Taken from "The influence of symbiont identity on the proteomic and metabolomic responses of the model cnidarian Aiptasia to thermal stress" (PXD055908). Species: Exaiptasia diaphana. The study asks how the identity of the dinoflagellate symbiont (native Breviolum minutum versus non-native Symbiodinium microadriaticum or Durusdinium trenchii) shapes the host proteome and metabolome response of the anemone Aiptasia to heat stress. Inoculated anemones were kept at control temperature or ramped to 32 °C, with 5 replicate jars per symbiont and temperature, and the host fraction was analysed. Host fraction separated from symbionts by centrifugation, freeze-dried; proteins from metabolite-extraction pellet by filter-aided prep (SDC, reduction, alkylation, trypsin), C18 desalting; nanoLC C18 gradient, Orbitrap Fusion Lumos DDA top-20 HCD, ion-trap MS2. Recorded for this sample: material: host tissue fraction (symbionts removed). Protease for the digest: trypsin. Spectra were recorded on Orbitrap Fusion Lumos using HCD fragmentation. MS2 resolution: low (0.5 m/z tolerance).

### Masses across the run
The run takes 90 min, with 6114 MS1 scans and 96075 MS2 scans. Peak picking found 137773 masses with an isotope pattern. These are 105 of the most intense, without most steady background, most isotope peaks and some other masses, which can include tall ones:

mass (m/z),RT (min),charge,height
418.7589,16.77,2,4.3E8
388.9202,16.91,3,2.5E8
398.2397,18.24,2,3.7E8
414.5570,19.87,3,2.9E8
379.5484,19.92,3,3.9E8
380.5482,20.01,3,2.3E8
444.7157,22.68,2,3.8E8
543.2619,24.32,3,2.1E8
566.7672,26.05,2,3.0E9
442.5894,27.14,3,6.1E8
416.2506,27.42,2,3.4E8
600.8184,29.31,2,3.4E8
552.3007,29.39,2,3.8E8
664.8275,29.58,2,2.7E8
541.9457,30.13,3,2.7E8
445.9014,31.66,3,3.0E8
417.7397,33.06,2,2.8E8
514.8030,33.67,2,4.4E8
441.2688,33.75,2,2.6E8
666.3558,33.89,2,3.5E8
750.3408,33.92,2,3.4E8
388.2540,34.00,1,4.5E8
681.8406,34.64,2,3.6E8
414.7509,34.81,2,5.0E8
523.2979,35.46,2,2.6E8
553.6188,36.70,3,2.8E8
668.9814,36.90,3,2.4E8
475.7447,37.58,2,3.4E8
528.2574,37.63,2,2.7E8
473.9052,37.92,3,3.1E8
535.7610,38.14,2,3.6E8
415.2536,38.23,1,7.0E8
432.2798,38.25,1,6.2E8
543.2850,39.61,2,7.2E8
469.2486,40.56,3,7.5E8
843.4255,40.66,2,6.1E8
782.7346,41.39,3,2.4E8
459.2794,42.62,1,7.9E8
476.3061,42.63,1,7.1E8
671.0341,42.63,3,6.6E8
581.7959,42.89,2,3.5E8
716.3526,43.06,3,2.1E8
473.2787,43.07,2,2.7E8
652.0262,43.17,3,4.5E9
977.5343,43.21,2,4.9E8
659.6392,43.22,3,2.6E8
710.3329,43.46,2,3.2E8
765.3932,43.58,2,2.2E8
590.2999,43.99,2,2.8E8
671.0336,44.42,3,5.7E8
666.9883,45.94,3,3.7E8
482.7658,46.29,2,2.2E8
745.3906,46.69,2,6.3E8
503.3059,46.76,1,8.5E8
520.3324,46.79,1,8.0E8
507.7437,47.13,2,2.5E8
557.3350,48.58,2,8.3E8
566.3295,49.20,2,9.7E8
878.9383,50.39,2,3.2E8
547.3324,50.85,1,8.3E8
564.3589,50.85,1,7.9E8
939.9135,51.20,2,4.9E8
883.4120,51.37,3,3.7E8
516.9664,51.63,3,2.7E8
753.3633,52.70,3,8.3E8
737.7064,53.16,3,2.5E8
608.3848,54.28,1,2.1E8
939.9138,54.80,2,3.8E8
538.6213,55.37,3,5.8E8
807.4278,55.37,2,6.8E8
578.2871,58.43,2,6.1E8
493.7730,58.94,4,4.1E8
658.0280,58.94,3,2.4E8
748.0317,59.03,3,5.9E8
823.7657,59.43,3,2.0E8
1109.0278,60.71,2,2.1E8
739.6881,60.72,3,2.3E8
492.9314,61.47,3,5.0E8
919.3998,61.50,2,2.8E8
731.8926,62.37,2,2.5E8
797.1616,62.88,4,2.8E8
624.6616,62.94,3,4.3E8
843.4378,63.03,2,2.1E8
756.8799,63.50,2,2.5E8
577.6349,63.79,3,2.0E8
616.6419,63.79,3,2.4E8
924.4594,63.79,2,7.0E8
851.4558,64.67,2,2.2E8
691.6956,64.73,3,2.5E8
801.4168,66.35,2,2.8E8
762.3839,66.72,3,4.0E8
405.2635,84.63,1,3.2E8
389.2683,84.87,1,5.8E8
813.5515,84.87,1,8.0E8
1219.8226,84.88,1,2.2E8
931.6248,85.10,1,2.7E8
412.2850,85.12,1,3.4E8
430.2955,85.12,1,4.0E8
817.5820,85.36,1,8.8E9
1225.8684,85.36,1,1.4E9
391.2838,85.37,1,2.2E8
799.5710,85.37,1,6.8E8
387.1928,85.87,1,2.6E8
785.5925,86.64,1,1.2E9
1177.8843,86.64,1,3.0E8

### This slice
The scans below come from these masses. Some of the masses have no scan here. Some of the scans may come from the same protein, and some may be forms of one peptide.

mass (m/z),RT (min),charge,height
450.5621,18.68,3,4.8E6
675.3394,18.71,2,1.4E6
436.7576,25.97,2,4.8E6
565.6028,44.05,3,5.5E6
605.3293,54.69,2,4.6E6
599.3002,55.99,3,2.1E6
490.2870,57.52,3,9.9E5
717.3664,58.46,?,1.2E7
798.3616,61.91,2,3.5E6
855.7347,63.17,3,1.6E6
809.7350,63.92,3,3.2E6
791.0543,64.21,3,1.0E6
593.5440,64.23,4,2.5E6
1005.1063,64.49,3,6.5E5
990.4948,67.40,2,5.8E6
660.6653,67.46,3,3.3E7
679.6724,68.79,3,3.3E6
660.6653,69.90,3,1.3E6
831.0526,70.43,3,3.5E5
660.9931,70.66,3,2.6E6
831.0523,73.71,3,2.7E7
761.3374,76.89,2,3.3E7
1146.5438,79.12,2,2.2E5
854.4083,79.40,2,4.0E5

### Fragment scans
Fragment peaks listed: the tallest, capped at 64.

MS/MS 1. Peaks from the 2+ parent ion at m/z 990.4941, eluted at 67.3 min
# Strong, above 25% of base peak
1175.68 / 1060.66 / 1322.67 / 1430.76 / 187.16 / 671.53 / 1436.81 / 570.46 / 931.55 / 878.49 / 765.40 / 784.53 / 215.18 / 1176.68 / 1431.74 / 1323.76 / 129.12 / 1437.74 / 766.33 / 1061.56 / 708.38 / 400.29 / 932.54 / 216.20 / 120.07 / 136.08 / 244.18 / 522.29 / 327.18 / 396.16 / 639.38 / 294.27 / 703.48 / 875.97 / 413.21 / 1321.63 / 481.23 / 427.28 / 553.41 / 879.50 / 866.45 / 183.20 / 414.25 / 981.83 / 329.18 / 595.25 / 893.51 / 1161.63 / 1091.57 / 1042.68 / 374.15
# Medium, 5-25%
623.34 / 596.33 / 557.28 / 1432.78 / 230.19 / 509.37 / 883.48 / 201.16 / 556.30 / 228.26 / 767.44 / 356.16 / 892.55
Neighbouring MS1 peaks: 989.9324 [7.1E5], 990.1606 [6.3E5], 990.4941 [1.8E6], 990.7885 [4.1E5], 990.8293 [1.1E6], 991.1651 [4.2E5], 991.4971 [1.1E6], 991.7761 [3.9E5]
Proposed peptide: DNGGSLNFDEFLTGLRPK (prob. 99%)
Identified fragments: 1175.68 y10 | 1060.66 y9 | 1322.67 y11 | 671.53 y6 | 1436.81 y12 | 570.46 y5 | 931.55 y8 | 784.53 y7 | 1176.68 y10 13C | 1323.76 y11 13C | 129.12 y1-H2O | 1437.74 y12 13C | 1061.56 y9 13C | 400.29 y3 | 932.54 y8 13C | 120.07 immonium F | 244.18 y2 | 327.18 b4-NH3 | 875.97 y16²⁺ | 413.21 b5-H2O | 553.41 y5-NH3 | 981.83 p-H2O²⁺ | 1042.68 y9-H2O | 230.19 b2

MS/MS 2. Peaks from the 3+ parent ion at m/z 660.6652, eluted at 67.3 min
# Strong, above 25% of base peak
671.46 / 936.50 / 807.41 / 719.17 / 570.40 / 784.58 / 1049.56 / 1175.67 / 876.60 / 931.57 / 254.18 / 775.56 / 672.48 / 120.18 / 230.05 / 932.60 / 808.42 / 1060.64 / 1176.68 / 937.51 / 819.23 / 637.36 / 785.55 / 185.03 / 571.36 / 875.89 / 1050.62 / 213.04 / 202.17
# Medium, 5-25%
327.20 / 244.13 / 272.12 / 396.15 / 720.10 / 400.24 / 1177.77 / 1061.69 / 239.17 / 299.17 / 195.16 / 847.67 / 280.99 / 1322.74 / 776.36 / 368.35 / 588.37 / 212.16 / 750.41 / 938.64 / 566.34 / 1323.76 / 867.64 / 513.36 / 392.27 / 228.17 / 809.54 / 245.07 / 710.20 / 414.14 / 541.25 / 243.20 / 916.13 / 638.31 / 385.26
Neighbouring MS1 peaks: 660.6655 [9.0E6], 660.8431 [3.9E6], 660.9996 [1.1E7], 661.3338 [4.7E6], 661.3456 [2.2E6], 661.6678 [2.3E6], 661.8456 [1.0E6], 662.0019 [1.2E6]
Same neutral mass as scan 1, in a different charge state and at about the same time. The peaks in common include that scan's y5, y6, y7, y8, y9, y10, y11 and y16²⁺.
Proposed peptide: DNGGSLNFDEFLTGLRPK (prob. 99%)
Identified fragments: 671.46 y6 | 719.17 y12²⁺ | 570.40 y5 | 784.58 y7 | 1049.56 b10 | 1175.67 y10 | 931.57 y8 | 775.56 y13²⁺ | 672.48 y6 13C | 120.18 immonium F | 230.05 b2 | 932.60 y8 13C | 1060.64 y9 | 1176.68 y10 13C | 819.23 y14²⁺ | 785.55 y7 13C | 875.89 y16²⁺ | 1050.62 b10 13C | 213.04 b2-NH3 | 202.17 a2 | 327.20 b4-NH3 or y6-H2O²⁺ | 244.13 y2 | 400.24 y3 | 1061.69 y9 13C | 847.67 y15²⁺ | 1322.74 y11 | 588.37 y10²⁺ | 212.16 b2-H2O | 1323.76 y11 13C | 513.36 y4 | 414.14 b5-NH3

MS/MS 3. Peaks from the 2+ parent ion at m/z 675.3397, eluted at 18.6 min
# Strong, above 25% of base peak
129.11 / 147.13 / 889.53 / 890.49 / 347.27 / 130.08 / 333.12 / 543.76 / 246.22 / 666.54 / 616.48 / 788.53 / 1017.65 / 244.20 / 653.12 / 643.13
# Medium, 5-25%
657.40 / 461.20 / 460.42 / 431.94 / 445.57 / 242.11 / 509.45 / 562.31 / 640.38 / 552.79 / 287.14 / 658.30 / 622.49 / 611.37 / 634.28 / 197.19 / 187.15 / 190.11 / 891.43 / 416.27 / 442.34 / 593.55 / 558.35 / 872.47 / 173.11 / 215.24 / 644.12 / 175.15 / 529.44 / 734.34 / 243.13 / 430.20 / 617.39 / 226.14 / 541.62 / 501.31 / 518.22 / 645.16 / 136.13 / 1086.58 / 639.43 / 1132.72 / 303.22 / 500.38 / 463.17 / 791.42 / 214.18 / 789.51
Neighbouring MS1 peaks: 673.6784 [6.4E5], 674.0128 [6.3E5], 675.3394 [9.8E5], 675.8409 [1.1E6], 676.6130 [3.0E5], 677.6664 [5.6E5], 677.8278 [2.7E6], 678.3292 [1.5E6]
Proposed peptide: [Carbamidomethyl]-C[Carbamidomethyl]DKTGDGVITVK (prob. 90%)
Identified fragments: 129.11 y1-H2O | 147.13 y1 | 889.53 y9 | 347.27 y3 | 333.12 b2 | 246.22 y2 | 666.54 p-H2O²⁺ | 616.48 y6 | 788.53 y8 | 1017.65 y10 | 461.20 b3 | 460.42 y4 | 509.45 y10²⁺ | 562.31 b4 | 190.11 a1 | 442.34 y4-H2O | 872.47 y9-NH3 or b8-H2O | 734.34 b6 | 617.39 y6 13C | 1086.58 b10-H2O | 1132.72 y11 | 791.42 b7 | 789.51 y8 13C

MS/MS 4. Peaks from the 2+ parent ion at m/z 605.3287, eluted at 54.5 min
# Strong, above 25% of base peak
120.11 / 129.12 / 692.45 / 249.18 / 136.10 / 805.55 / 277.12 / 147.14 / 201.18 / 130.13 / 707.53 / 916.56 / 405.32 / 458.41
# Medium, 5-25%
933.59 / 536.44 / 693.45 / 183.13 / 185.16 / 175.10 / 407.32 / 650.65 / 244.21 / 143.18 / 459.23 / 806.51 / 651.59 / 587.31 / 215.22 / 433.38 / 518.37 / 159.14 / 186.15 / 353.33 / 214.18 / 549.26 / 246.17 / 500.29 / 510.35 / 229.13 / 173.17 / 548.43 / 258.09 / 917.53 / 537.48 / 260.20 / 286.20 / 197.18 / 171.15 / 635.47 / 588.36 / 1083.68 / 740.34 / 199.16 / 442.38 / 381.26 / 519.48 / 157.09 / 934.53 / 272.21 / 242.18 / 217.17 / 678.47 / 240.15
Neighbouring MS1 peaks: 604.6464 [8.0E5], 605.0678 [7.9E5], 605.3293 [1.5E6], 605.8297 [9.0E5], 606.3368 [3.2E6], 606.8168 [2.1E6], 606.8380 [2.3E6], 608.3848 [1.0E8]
Proposed peptide: FEQLGVEFIK (prob. 99%)
Identified fragments: 129.12 y1-H2O | 692.45 y6 | 249.18 a2 | 805.55 y7 | 277.12 b2 | 147.14 y1 | 916.56 y8-NH3 | 405.32 b3 | 933.59 y8 | 536.44 y4 | 693.45 y6 13C | 407.32 y3 | 806.51 y7 13C | 518.37 b4 or y4-H2O | 500.29 b4-H2O | 917.53 y8-NH3 13C | 260.20 y2 | 635.47 y5 | 934.53 y8 13C | 242.18 y2-H2O

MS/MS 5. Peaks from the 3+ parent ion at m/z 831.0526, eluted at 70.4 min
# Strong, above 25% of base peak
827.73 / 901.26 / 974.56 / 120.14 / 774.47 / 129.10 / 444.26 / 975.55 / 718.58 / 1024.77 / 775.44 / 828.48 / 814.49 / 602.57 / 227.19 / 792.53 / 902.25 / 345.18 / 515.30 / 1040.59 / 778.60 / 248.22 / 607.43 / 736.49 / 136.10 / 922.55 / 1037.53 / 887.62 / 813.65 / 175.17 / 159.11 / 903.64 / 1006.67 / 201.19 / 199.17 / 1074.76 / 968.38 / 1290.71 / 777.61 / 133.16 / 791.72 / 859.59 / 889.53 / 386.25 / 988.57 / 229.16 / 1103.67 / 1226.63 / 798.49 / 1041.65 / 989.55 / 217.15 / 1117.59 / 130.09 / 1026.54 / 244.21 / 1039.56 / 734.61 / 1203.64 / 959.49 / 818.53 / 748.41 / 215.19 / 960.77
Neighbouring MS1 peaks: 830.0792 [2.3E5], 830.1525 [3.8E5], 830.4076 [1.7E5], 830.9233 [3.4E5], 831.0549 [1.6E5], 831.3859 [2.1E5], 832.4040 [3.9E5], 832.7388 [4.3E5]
Proposed peptide: unknown

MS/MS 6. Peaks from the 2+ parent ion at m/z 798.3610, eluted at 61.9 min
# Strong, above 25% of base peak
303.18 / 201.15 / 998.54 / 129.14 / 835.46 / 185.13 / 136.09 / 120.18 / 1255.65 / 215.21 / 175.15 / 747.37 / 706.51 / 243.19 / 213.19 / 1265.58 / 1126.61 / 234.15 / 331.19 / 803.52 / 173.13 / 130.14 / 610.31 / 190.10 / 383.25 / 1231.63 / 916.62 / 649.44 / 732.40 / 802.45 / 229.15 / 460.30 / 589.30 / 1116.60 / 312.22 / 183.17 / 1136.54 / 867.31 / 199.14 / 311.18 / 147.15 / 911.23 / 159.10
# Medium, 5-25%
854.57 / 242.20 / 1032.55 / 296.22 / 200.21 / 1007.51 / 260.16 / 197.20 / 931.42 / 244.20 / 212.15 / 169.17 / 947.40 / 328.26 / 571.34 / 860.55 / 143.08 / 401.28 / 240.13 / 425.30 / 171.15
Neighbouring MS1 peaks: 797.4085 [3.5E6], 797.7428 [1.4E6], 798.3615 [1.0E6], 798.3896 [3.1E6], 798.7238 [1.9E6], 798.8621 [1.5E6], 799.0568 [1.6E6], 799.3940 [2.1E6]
Proposed peptide: [Carbamidomethyl]-C[Carbamidomethyl]LEEFLHNFDSK (prob. 65%); or anything else (prob. 35%)
Identified fragments: 303.18 a2 | 129.14 y1-H2O | 120.18 immonium F | 747.37 y6 | 1265.58 y10 | 234.15 y2 | 331.19 b2 | 610.31 y5 | 190.10 a1 | 460.30 b3 | 589.30 b4 | 1136.54 y9 | 147.15 y1 | 1007.51 y8 | 571.34 b4-H2O | 860.55 y7

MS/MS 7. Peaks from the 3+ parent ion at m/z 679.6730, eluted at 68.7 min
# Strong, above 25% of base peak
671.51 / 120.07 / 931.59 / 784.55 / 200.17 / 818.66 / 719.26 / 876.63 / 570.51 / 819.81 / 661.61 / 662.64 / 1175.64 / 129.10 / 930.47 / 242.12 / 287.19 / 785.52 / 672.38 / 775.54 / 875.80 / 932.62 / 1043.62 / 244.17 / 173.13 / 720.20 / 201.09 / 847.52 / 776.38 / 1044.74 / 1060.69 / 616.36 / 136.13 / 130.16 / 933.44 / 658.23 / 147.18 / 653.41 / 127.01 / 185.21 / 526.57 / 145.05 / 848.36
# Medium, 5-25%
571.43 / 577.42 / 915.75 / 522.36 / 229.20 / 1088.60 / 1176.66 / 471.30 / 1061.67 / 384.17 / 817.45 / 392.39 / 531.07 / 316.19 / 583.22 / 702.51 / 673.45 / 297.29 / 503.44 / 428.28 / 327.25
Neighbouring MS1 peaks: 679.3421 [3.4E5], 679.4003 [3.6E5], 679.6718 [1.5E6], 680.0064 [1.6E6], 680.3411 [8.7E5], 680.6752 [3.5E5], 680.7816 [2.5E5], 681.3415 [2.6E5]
Relative to scan 2, the neutral mass is about 57.02 Da heavier. Shared peaks include scan 2's y7, y8, y9, y10, y12²⁺, y13²⁺, y15²⁺ and y16²⁺. Shifted by that mass: that scan's b2 to 287.19.
Proposed peptide: [Carbamidomethyl]-DNGGSLNFDEFLTGLRPK (prob. 65%); or D[Carbamidomethyl]NGGSLNFDEFLTGLRPK (prob. 20%); or anything else (prob. 15%)
The doubt is over which residue is modified.
Identified fragments, assuming the first: 671.51 y6 | 120.07 immonium F | 931.59 y8 | 784.55 y7 | 719.26 y12²⁺ | 570.51 y5 | 1175.64 y10 | 129.10 y1-H2O | 287.19 b2 | 672.38 y6 13C | 775.54 y13²⁺ | 875.80 y16²⁺ | 932.62 y8 13C | 244.17 y2 | 173.13 b1 | 847.52 y15²⁺ | 1060.69 y9 | 147.18 y1 | 145.05 a1 | 571.43 y5 13C | 1176.66 y10 13C | 1061.67 y9 13C | 384.17 b4-NH3 | 531.07 y9²⁺ | 316.19 a3 | 583.22 b6-H2O

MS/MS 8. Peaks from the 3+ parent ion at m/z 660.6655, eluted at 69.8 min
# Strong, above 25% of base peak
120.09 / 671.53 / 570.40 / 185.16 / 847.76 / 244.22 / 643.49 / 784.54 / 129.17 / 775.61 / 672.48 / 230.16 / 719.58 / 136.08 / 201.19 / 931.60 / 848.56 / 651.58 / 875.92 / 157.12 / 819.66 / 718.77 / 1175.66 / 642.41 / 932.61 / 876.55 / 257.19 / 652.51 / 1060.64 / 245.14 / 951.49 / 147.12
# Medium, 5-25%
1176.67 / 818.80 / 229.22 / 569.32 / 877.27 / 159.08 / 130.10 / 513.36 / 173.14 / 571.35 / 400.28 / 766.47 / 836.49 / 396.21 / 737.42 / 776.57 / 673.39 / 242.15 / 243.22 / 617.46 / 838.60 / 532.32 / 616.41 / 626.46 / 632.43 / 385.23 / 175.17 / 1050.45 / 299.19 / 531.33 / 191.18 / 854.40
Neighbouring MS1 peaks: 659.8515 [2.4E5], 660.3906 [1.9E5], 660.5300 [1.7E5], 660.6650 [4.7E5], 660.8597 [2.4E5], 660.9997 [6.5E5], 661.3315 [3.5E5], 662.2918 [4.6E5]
Same precursor as scan 2, but 2 min later. The peaks in common include scan 2's y7, y8, y9, y10, y12²⁺, y13²⁺, y15²⁺ and y16²⁺.
Proposed peptide: DNGGSLNFDEFLTGLRPK (prob. 99%)
Identified fragments: 120.09 immonium F | 671.53 y6 | 570.40 y5 | 847.76 y15²⁺ | 244.22 y2 | 784.54 y7 | 129.17 y1-H2O | 775.61 y13²⁺ | 672.48 y6 13C | 230.16 b2 | 931.60 y8 | 875.92 y16²⁺ | 718.77 y12²⁺ | 1175.66 y10 | 257.19 y4²⁺ | 1060.64 y9 | 147.12 y1 | 1176.67 y10 13C | 513.36 y4 | 571.35 y5 13C | 400.28 y3 | 766.47 y13-H2O²⁺ or y7-H2O | 838.60 y15-H2O²⁺

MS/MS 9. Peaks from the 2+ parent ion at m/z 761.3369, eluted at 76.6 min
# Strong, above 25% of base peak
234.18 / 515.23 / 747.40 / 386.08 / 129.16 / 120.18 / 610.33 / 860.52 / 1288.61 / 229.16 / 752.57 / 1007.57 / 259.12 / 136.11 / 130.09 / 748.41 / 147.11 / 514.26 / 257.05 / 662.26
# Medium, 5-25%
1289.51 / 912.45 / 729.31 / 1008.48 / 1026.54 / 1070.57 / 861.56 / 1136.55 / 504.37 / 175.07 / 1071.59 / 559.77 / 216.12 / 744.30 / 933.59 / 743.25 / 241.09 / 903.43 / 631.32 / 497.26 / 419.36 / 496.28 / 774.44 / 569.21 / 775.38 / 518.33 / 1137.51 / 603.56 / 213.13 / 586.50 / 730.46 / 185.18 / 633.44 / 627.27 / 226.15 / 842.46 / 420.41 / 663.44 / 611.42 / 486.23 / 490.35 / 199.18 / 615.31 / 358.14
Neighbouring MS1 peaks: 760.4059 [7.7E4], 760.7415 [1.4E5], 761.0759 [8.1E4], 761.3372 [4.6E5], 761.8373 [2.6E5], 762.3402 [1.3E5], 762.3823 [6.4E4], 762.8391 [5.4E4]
Proposed peptide: C[Pyro-carbamidomethyl]LEEFLHNFDSK (prob. 70%); or anything else (prob. 30%)
Identified fragments: 234.18 y2 | 515.23 b4 | 747.40 y6 | 386.08 b3 | 129.16 y1-H2O | 120.18 immonium F | 610.33 y5 | 860.52 y7 | 1288.61 b10 | 229.16 a2 | 752.57 p-H2O²⁺ | 1007.57 y8 | 748.41 y6 13C | 147.11 y1 | 257.05 b2 | 662.26 b5 | 1289.51 b10 13C | 912.45 b7 | 1026.54 b8 | 861.56 y7 13C | 1136.55 y9 | 504.37 y8²⁺ | 497.26 b4-H2O | 496.28 y4 | 1137.51 y9 13C | 633.44 y10²⁺ | 842.46 y7-H2O | 663.44 b5 13C | 611.42 y5 13C | 358.14 a3

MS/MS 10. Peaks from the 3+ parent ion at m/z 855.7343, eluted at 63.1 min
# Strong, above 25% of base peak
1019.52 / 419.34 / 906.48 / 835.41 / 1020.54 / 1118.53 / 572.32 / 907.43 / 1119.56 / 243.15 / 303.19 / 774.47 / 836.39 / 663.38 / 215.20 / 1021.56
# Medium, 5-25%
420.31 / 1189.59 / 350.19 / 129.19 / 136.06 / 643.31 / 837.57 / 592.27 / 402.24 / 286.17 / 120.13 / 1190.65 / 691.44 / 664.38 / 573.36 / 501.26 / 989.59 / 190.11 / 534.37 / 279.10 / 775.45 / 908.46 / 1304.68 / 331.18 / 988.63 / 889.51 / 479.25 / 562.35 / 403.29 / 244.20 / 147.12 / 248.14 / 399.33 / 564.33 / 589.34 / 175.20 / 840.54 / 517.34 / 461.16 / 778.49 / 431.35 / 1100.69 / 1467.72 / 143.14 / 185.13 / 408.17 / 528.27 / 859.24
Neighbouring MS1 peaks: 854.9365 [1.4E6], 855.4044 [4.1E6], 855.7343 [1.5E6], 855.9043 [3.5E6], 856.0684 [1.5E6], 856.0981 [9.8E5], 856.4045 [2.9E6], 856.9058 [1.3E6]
Proposed peptide: [Carbamidomethyl]-C[Carbamidomethyl]LEEFLHNFDSKVDPDNTVTK (prob. 50%); or C[Carbamidomethyl]LEE[Carbamidomethyl]FLHNFDSKVDPDNTVTK (prob. 5%); or anything else (prob. 45%)
The doubt is over which residue is modified.
Identified fragments, assuming the first: 906.48 y16-H2O²⁺ | 1118.53 y19²⁺ | 303.19 a2 | 774.47 y7 | 129.19 y1-H2O | 402.24 y11³⁺ | 120.13 immonium F | 190.11 a1 | 775.45 y7 13C | 331.18 b2 | 988.63 y9 | 889.51 y8 | 562.35 y5 | 147.12 y1 | 248.14 y2 | 589.34 b4 | 859.24 y15²⁺

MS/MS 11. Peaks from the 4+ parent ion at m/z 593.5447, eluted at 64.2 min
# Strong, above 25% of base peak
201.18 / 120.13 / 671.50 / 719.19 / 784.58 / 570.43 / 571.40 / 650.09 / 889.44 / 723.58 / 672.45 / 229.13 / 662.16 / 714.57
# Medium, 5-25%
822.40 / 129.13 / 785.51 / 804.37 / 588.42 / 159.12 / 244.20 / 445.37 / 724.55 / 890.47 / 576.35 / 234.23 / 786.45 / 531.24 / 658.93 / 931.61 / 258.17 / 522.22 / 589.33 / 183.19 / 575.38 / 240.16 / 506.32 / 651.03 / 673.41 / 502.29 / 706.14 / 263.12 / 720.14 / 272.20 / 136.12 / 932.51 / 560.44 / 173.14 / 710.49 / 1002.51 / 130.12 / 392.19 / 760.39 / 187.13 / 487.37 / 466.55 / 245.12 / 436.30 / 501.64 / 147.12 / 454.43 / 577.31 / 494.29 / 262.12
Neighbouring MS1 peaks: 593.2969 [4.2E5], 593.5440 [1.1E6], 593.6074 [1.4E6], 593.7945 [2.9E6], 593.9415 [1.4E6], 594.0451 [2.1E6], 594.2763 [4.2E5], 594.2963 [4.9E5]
Relative to scan 8, this peptide measures about 391.18 Da heavier. Recurring here: scan 8's y1, y2, y5, y6, y7, y8 and y12²⁺.
Proposed peptide: FDKDN[Deamidated]GGSLNFDEFLTGLRPK (prob. 80%); or anything else (prob. 20%)
Identified fragments: 120.13 immonium F | 671.50 y6 | 719.19 y12²⁺ | 784.58 y7 | 570.43 y5 | 672.45 y6 13C | 662.16 y11²⁺ | 822.40 b8 | 129.13 y1-H2O | 785.51 y7 13C | 804.37 b8-H2O | 588.42 y10²⁺ | 244.20 y2 | 931.61 y8 | 506.32 b4 | 263.12 b2 | 466.55 y8²⁺ | 147.12 y1

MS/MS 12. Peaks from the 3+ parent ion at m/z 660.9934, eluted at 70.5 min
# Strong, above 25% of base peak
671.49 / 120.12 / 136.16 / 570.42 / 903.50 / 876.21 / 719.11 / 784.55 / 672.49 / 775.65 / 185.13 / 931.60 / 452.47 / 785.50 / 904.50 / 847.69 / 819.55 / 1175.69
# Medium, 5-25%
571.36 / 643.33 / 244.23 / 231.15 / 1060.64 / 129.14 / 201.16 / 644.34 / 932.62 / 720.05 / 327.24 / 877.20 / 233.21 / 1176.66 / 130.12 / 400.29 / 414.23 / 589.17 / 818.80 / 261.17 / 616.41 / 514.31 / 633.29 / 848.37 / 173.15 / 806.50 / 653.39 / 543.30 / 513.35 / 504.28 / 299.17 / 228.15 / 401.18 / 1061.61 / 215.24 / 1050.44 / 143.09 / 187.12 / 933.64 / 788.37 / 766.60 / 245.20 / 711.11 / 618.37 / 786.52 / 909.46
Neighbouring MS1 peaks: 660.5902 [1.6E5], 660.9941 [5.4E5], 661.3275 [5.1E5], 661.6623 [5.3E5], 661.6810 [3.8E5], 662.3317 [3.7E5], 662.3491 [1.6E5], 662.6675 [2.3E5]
Compared with scan 8, this peptide measures about 0.98 Da heavier. The peaks in common include scan 8's y7, y8, y9, y10, y12²⁺, y13²⁺, y15²⁺ and y16²⁺.
Proposed peptide: DN[Deamidated]GGSLNFDEFLTGLRPK (prob. 98%)
Identified fragments: 671.49 y6 | 120.12 immonium F | 570.42 y5 | 876.21 y16²⁺ | 719.11 y12²⁺ | 784.55 y7 | 672.49 y6 13C | 775.65 y13²⁺ | 931.60 y8 | 785.50 y7 13C | 847.69 y15²⁺ | 1175.69 y10 | 571.36 y5 13C | 244.23 y2 | 231.15 b2 | 1060.64 y9 | 129.14 y1-H2O | 932.62 y8 13C | 1176.66 y10 13C | 400.29 y3 | 414.23 b5-H2O | 806.50 b8 | 513.35 y4 | 1061.61 y9 13C | 1050.44 b10 | 788.37 b8-H2O | 766.60 y13-H2O²⁺ or y7-H2O

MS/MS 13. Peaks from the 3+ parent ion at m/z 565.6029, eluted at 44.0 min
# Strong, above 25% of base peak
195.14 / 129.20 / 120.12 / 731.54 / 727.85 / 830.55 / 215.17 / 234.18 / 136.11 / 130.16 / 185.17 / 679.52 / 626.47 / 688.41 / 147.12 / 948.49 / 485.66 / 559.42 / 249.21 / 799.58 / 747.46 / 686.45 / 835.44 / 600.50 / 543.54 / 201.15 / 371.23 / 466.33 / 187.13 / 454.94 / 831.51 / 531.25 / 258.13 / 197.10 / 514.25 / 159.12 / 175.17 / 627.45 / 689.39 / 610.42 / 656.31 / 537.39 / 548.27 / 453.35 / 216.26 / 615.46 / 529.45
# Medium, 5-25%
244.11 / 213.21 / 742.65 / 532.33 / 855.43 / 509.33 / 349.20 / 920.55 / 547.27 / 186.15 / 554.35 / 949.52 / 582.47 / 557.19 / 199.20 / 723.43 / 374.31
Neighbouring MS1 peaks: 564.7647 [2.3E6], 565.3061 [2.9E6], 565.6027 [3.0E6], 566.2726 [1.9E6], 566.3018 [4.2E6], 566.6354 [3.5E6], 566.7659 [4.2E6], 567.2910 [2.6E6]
Proposed peptide: RC[Carbamidomethyl]LEEFLHNFDSK (prob. 99%)
Identified fragments: 129.20 a1 or y1-H2O | 120.12 immonium F | 731.54 b11²⁺ | 234.18 y2 | 688.41 b5 | 147.12 y1 | 948.49 b7 | 747.46 y6 | 835.44 b6 | 600.50 b9²⁺ | 543.54 b8²⁺ | 159.12 b2²⁺ | 175.17 y3²⁺ | 610.42 y5 | 349.20 y3 | 949.52 b7 13C | 374.31 y6²⁺

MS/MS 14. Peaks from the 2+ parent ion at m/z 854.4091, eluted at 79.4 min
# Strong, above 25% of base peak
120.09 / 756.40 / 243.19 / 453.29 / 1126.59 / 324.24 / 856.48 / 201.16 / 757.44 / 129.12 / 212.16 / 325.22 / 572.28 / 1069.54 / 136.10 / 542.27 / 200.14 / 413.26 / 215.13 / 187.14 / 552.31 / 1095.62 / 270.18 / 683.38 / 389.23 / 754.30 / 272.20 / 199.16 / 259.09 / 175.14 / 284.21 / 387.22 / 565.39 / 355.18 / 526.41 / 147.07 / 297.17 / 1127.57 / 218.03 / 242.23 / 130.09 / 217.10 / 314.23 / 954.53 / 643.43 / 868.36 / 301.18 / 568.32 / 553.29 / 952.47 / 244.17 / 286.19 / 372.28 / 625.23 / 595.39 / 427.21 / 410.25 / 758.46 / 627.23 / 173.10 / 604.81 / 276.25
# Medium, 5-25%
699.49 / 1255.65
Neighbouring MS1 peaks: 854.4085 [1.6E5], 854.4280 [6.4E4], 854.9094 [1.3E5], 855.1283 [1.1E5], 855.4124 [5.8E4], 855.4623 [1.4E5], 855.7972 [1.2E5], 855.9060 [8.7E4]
Proposed peptide: [Gln->pyro-Glu]-QVLEEGDVVGFFEEK (prob. 99%)
Identified fragments: 120.09 immonium F | 756.40 y6 | 453.29 b4 | 1126.59 y10 | 324.24 b3 | 757.44 y6 13C | 129.12 y1-H2O | 1069.54 y9 | 552.31 y4 | 754.30 b7 | 147.07 y1 | 1127.57 y10 13C | 954.53 y8 | 952.47 b9 | 276.25 y2 | 699.49 y5 | 1255.65 y11

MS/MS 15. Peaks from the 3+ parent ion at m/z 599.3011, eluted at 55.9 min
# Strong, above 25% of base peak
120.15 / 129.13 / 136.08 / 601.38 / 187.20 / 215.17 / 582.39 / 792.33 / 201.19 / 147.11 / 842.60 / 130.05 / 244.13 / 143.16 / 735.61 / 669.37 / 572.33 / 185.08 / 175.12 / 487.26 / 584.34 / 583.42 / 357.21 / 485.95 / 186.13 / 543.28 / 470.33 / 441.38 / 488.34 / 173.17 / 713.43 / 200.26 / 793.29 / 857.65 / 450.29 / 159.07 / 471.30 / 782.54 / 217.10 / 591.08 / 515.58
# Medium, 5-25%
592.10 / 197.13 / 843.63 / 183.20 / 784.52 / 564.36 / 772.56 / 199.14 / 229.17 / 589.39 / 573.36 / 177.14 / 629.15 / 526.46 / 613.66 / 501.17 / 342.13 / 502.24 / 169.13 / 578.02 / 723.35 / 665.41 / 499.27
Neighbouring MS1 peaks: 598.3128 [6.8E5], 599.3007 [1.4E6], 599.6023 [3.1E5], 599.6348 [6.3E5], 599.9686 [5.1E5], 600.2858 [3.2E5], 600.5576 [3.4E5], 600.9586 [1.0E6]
Proposed peptide: none found

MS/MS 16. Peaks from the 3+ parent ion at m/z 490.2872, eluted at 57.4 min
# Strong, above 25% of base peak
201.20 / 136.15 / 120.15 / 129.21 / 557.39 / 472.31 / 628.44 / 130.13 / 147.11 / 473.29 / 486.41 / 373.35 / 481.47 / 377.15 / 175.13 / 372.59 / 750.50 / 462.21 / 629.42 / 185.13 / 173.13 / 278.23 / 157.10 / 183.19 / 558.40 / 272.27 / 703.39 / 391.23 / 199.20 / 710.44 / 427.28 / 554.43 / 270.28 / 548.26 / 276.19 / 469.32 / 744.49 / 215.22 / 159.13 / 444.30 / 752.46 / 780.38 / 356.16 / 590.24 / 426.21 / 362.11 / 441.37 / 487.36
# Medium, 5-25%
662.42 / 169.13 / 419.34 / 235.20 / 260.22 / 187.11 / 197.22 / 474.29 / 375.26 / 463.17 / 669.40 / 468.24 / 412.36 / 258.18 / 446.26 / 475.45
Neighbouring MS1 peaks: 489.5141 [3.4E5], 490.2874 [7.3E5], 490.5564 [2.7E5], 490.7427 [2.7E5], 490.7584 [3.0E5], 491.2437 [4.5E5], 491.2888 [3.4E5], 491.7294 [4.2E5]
Proposed peptide: LAQGVSATLAALTPR (prob. 99%)
Identified fragments: 557.39 y5 | 628.44 y6 | 486.41 y4 | 373.35 y3 | 175.13 y1 | 185.13 b2 | 558.40 y5 13C | 272.27 y2 | 710.44 b8-H2O | 469.32 b5 | 441.37 a5 | 187.11 y3²⁺ | 412.36 b9-H2O²⁺

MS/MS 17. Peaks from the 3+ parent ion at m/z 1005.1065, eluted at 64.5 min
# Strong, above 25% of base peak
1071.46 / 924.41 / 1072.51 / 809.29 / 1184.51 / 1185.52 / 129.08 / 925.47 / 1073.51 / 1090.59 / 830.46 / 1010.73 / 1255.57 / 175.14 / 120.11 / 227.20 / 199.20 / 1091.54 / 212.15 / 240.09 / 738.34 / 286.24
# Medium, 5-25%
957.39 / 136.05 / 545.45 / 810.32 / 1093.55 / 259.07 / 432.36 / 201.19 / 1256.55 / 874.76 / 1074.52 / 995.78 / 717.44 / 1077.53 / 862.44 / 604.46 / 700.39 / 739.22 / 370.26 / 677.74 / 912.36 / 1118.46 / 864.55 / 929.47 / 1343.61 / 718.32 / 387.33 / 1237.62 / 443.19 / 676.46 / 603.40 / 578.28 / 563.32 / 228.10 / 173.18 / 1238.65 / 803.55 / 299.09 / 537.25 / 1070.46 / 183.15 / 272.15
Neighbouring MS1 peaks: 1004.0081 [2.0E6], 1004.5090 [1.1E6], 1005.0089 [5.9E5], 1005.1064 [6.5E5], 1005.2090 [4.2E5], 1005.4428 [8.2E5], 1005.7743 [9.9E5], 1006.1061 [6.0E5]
Proposed peptide: IGDIGFNISANEDNPNSALFDAC[Carbamidomethyl]C[Carbamidomethyl]NER (prob. 90%)
Identified fragments: 1071.46 y8 | 924.41 y7 | 1072.51 y8 13C | 809.29 y6 | 1184.51 y9 | 1185.52 y9 13C | 925.47 y7 13C | 830.46 b8 | 1255.57 y10 | 175.14 y1 | 120.11 immonium F | 738.34 y5 | 286.24 b3 or y2-H2O | 810.32 y6 13C | 1256.55 y10 13C | 717.44 b7 | 700.39 b7-NH3 | 603.40 b6 | 578.28 y4

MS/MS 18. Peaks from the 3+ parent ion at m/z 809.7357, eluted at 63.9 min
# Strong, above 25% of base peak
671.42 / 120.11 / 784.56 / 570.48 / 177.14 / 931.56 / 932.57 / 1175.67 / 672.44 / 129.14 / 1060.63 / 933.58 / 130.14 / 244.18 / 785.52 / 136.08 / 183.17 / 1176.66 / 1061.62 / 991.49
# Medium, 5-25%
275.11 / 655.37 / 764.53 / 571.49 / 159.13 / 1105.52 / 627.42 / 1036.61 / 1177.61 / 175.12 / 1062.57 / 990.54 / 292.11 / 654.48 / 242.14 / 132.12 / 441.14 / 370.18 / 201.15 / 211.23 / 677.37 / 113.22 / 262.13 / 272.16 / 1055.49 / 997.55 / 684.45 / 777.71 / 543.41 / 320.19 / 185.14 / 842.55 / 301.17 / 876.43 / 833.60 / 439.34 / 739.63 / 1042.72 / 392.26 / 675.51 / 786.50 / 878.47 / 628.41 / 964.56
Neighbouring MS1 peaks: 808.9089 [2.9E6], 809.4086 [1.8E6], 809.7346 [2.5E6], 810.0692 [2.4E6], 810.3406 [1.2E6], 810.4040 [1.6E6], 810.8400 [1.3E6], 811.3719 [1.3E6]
Proposed peptide: [Carbamidomethyl]-FDKDNGGSLNFDEFLTGLRPK (prob. 45%); or FD[Carbamidomethyl]KDNGGSLNFDEFLTGLRPK (prob. 20%); or anything else (prob. 35%)
The doubt is over which residue is modified.
Identified fragments, assuming the first: 671.42 y6 | 120.11 immonium F | 784.56 y7 | 570.48 y5 | 177.14 a1 | 931.56 y8 | 1175.67 y10 | 672.44 y6 13C | 129.14 y1-H2O | 1060.63 y9 | 244.18 y2 | 785.52 y7 13C | 1176.66 y10 13C | 1061.62 y9 13C | 991.49 b9 | 571.49 y5 13C | 1105.52 b10 | 990.54 y18²⁺ | 292.11 a2 | 677.37 b5 | 684.45 b12²⁺ | 320.19 b2 | 876.43 y16²⁺ | 675.51 b12-H2O²⁺ | 878.47 b8

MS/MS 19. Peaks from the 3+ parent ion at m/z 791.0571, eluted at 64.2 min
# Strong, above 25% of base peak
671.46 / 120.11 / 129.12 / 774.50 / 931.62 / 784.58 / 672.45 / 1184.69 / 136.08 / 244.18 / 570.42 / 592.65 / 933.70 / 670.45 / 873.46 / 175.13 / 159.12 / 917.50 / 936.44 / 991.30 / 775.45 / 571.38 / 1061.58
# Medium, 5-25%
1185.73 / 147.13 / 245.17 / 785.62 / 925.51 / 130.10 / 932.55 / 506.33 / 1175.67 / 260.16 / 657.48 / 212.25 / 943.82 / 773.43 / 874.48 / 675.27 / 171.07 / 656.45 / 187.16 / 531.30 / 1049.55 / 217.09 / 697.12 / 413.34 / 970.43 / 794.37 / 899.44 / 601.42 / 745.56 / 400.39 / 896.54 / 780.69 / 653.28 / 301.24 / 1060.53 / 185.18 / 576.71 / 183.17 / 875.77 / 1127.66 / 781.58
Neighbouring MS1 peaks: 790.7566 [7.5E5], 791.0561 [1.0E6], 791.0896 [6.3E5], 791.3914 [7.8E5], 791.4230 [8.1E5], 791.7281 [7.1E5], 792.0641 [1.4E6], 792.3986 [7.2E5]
Against scan 12, this peptide measures about 390.19 Da heavier. The peaks in common include scan 12's y2, y3, y5, y6, y7, y8, y9 and y10.
Proposed peptide: FDKDN[Deamidated]GGSLNFDEFLTGLRPK (prob. 95%)
Identified fragments: 671.46 y6 | 120.11 immonium F | 129.12 y1-H2O | 931.62 y8 | 784.58 y7 | 672.45 y6 13C | 244.18 y2 | 570.42 y5 | 933.70 y17²⁺ | 917.50 b9-H2O | 991.30 y18²⁺ | 147.13 y1 | 785.62 y7 13C | 932.55 y8 13C | 506.33 b4 | 1175.67 y10 | 656.45 b12²⁺ | 1049.55 b10 | 794.37 b14²⁺ or a8 | 400.39 y3 | 1060.53 y9

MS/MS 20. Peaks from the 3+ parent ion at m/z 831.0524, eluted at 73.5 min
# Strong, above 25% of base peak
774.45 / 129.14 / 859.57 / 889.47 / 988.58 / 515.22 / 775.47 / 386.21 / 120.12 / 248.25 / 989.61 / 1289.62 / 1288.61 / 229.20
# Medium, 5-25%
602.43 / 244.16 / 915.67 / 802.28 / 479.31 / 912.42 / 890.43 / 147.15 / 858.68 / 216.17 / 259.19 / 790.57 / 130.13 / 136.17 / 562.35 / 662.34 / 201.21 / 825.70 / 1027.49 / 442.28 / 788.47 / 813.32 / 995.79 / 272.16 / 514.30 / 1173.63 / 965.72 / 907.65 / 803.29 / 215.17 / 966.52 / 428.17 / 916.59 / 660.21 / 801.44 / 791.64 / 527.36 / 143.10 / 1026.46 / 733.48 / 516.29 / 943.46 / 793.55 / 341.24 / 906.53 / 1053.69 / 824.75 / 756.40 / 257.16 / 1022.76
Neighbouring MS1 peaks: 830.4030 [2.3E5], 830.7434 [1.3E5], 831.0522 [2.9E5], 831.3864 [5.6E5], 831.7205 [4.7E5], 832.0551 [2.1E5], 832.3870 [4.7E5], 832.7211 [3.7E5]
Proposed peptide: C[Pyro-carbamidomethyl]LEEFLHNFDSKVDPDNTVTK (prob. 70%); or anything else (prob. 30%)
Identified fragments: 774.45 y7 | 129.14 y1-H2O | 859.57 b14²⁺ | 889.47 y8 | 988.58 y9 | 515.22 b4 | 386.21 b3 | 120.12 immonium F | 248.25 y2 | 989.61 y9 13C | 1289.62 b10 13C | 1288.61 b10 | 229.20 a2 | 602.43 y11²⁺ | 915.67 y16²⁺ | 912.42 b7 | 890.43 y8 13C | 147.15 y1 | 790.57 y14²⁺ | 562.35 y5 | 662.34 b5 | 965.72 b16²⁺ | 1026.46 b8 | 733.48 y13²⁺ | 516.29 b4 13C | 906.53 y16-H2O²⁺ | 1053.69 y18²⁺ | 756.40 y7-H2O | 257.16 b2 | 1022.76 b17²⁺

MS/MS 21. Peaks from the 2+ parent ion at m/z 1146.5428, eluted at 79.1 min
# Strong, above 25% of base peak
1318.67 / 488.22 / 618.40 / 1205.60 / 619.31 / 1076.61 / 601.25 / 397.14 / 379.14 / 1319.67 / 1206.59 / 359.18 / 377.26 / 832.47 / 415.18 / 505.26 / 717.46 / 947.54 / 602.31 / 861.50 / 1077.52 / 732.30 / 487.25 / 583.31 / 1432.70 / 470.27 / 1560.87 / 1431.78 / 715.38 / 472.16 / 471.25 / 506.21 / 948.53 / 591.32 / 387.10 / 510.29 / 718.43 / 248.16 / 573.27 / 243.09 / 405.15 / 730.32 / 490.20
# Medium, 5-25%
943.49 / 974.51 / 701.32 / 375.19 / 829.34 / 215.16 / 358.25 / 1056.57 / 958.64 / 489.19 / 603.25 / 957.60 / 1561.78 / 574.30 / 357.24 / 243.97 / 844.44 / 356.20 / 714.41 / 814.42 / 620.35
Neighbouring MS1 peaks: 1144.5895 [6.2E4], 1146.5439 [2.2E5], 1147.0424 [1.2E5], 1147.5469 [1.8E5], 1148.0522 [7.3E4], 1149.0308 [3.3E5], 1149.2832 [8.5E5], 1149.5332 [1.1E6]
Proposed peptide: EDC[Carbamidomethyl]TLIEILEEDDVLQETK (prob. 99%)
Identified fragments: 1318.67 y11 | 488.22 b4-H2O | 618.40 y5 | 1205.60 y10 | 1076.61 y9 | 601.25 b5-H2O | 1319.67 y11 13C | 1206.59 y10 13C | 377.26 y3 | 832.47 y7 | 505.26 y4 | 717.46 y6 | 947.54 y8 | 861.50 b7 | 1077.52 y9 13C | 732.30 b6 | 1560.87 y13 | 1431.78 y12 | 715.38 b6-NH3 | 506.21 b4 | 948.53 y8 13C | 591.32 a5 | 387.10 b3-H2O | 248.16 y2 | 405.15 b3 | 974.51 b8 | 489.19 b4-H2O 13C | 1561.78 y13 13C | 714.41 b6-H2O | 814.42 y7-H2O

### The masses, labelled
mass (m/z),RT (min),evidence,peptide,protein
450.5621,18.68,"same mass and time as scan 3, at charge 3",[Carbamidomethyl]-C[Carbamidomethyl]DKTGDGVITVK,EF-hand domain-containing protein (A0A913X2K3)
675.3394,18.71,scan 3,[Carbamidomethyl]-C[Carbamidomethyl]DKTGDGVITVK,EF-hand domain-containing protein (A0A913X2K3)
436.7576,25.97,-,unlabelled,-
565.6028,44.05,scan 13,RC[Carbamidomethyl]LEEFLHNFDSK,EF-hand domain-containing protein (A0A913X2K3)
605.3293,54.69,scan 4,FEQLGVEFIK,lactoylglutathione lyase (A0A913WUH4)
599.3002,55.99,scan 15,unlabelled,-
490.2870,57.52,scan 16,LAQGVSATLAALTPR,Serine/threonine-protein phosphatase 6 regulatory subunit 3-like (A0A913YR15)
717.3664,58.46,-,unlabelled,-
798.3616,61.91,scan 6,[Carbamidomethyl]-C[Carbamidomethyl]LEEFLHNFDSK (uncertain),"EF-hand domain-containing protein (A0A913X2K3), if the peptide is right"
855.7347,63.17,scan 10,[Carbamidomethyl]-C[Carbamidomethyl]LEEFLHNFDSKVDPDNTVTK (uncertain),"EF-hand domain-containing protein (A0A913X2K3), if the peptide is right"
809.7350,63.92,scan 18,[Carbamidomethyl]-FDKDNGGSLNFDEFLTGLRPK (only a guess),"EF-hand domain-containing protein (A0A913X2K3), if the peptide is right"
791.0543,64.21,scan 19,FDKDN[Deamidated]GGSLNFDEFLTGLRPK,EF-hand domain-containing protein (A0A913X2K3)
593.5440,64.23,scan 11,FDKDN[Deamidated]GGSLNFDEFLTGLRPK (uncertain),"EF-hand domain-containing protein (A0A913X2K3), if the peptide is right"
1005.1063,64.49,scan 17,IGDIGFNISANEDNPNSALFDAC[Carbamidomethyl]C[Carbamidomethyl]NER,Serine/threonine-protein phosphatase 6 regulatory subunit 3-like (A0A913YR15)
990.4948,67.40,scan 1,DNGGSLNFDEFLTGLRPK,EF-hand domain-containing protein (A0A913X2K3)
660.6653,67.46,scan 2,DNGGSLNFDEFLTGLRPK,EF-hand domain-containing protein (A0A913X2K3)
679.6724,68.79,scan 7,[Carbamidomethyl]-DNGGSLNFDEFLTGLRPK (site uncertain),EF-hand domain-containing protein (A0A913X2K3)
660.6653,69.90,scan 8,DNGGSLNFDEFLTGLRPK,EF-hand domain-containing protein (A0A913X2K3)
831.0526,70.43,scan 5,unlabelled,-
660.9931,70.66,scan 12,DN[Deamidated]GGSLNFDEFLTGLRPK,EF-hand domain-containing protein (A0A913X2K3)
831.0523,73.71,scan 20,C[Pyro-carbamidomethyl]LEEFLHNFDSKVDPDNTVTK (uncertain),"EF-hand domain-containing protein (A0A913X2K3), if the peptide is right"
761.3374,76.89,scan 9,C[Pyro-carbamidomethyl]LEEFLHNFDSK (uncertain),"EF-hand domain-containing protein (A0A913X2K3), if the peptide is right"
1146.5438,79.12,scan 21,EDC[Carbamidomethyl]TLIEILEEDDVLQETK,Serine/threonine-protein phosphatase 6 regulatory subunit 3-like (A0A913YR15)
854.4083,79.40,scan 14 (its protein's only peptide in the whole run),[Gln->pyro-Glu]-QVLEEGDVVGFFEEK,DZIP3-like HEPN domain-containing protein (A0A913YDG6) (rests on one peptide)

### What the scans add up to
- Scans 1, 2, 3, 7, 8, 12, 13 and 19: 4 peptides of EF-hand domain-containing protein (A0A913X2K3). These scans cover residues 85-105, 121-132 and 155-167 of its 206 residues. Scans 6, 9, 10, 11, 18 and 20 may belong here too.
- Scans 16, 17 and 21: 3 peptides of Serine/threonine-protein phosphatase 6 regulatory subunit 3-like (A0A913YR15). These scans cover residues 20-38, 297-311 and 578-604 of its 996 residues.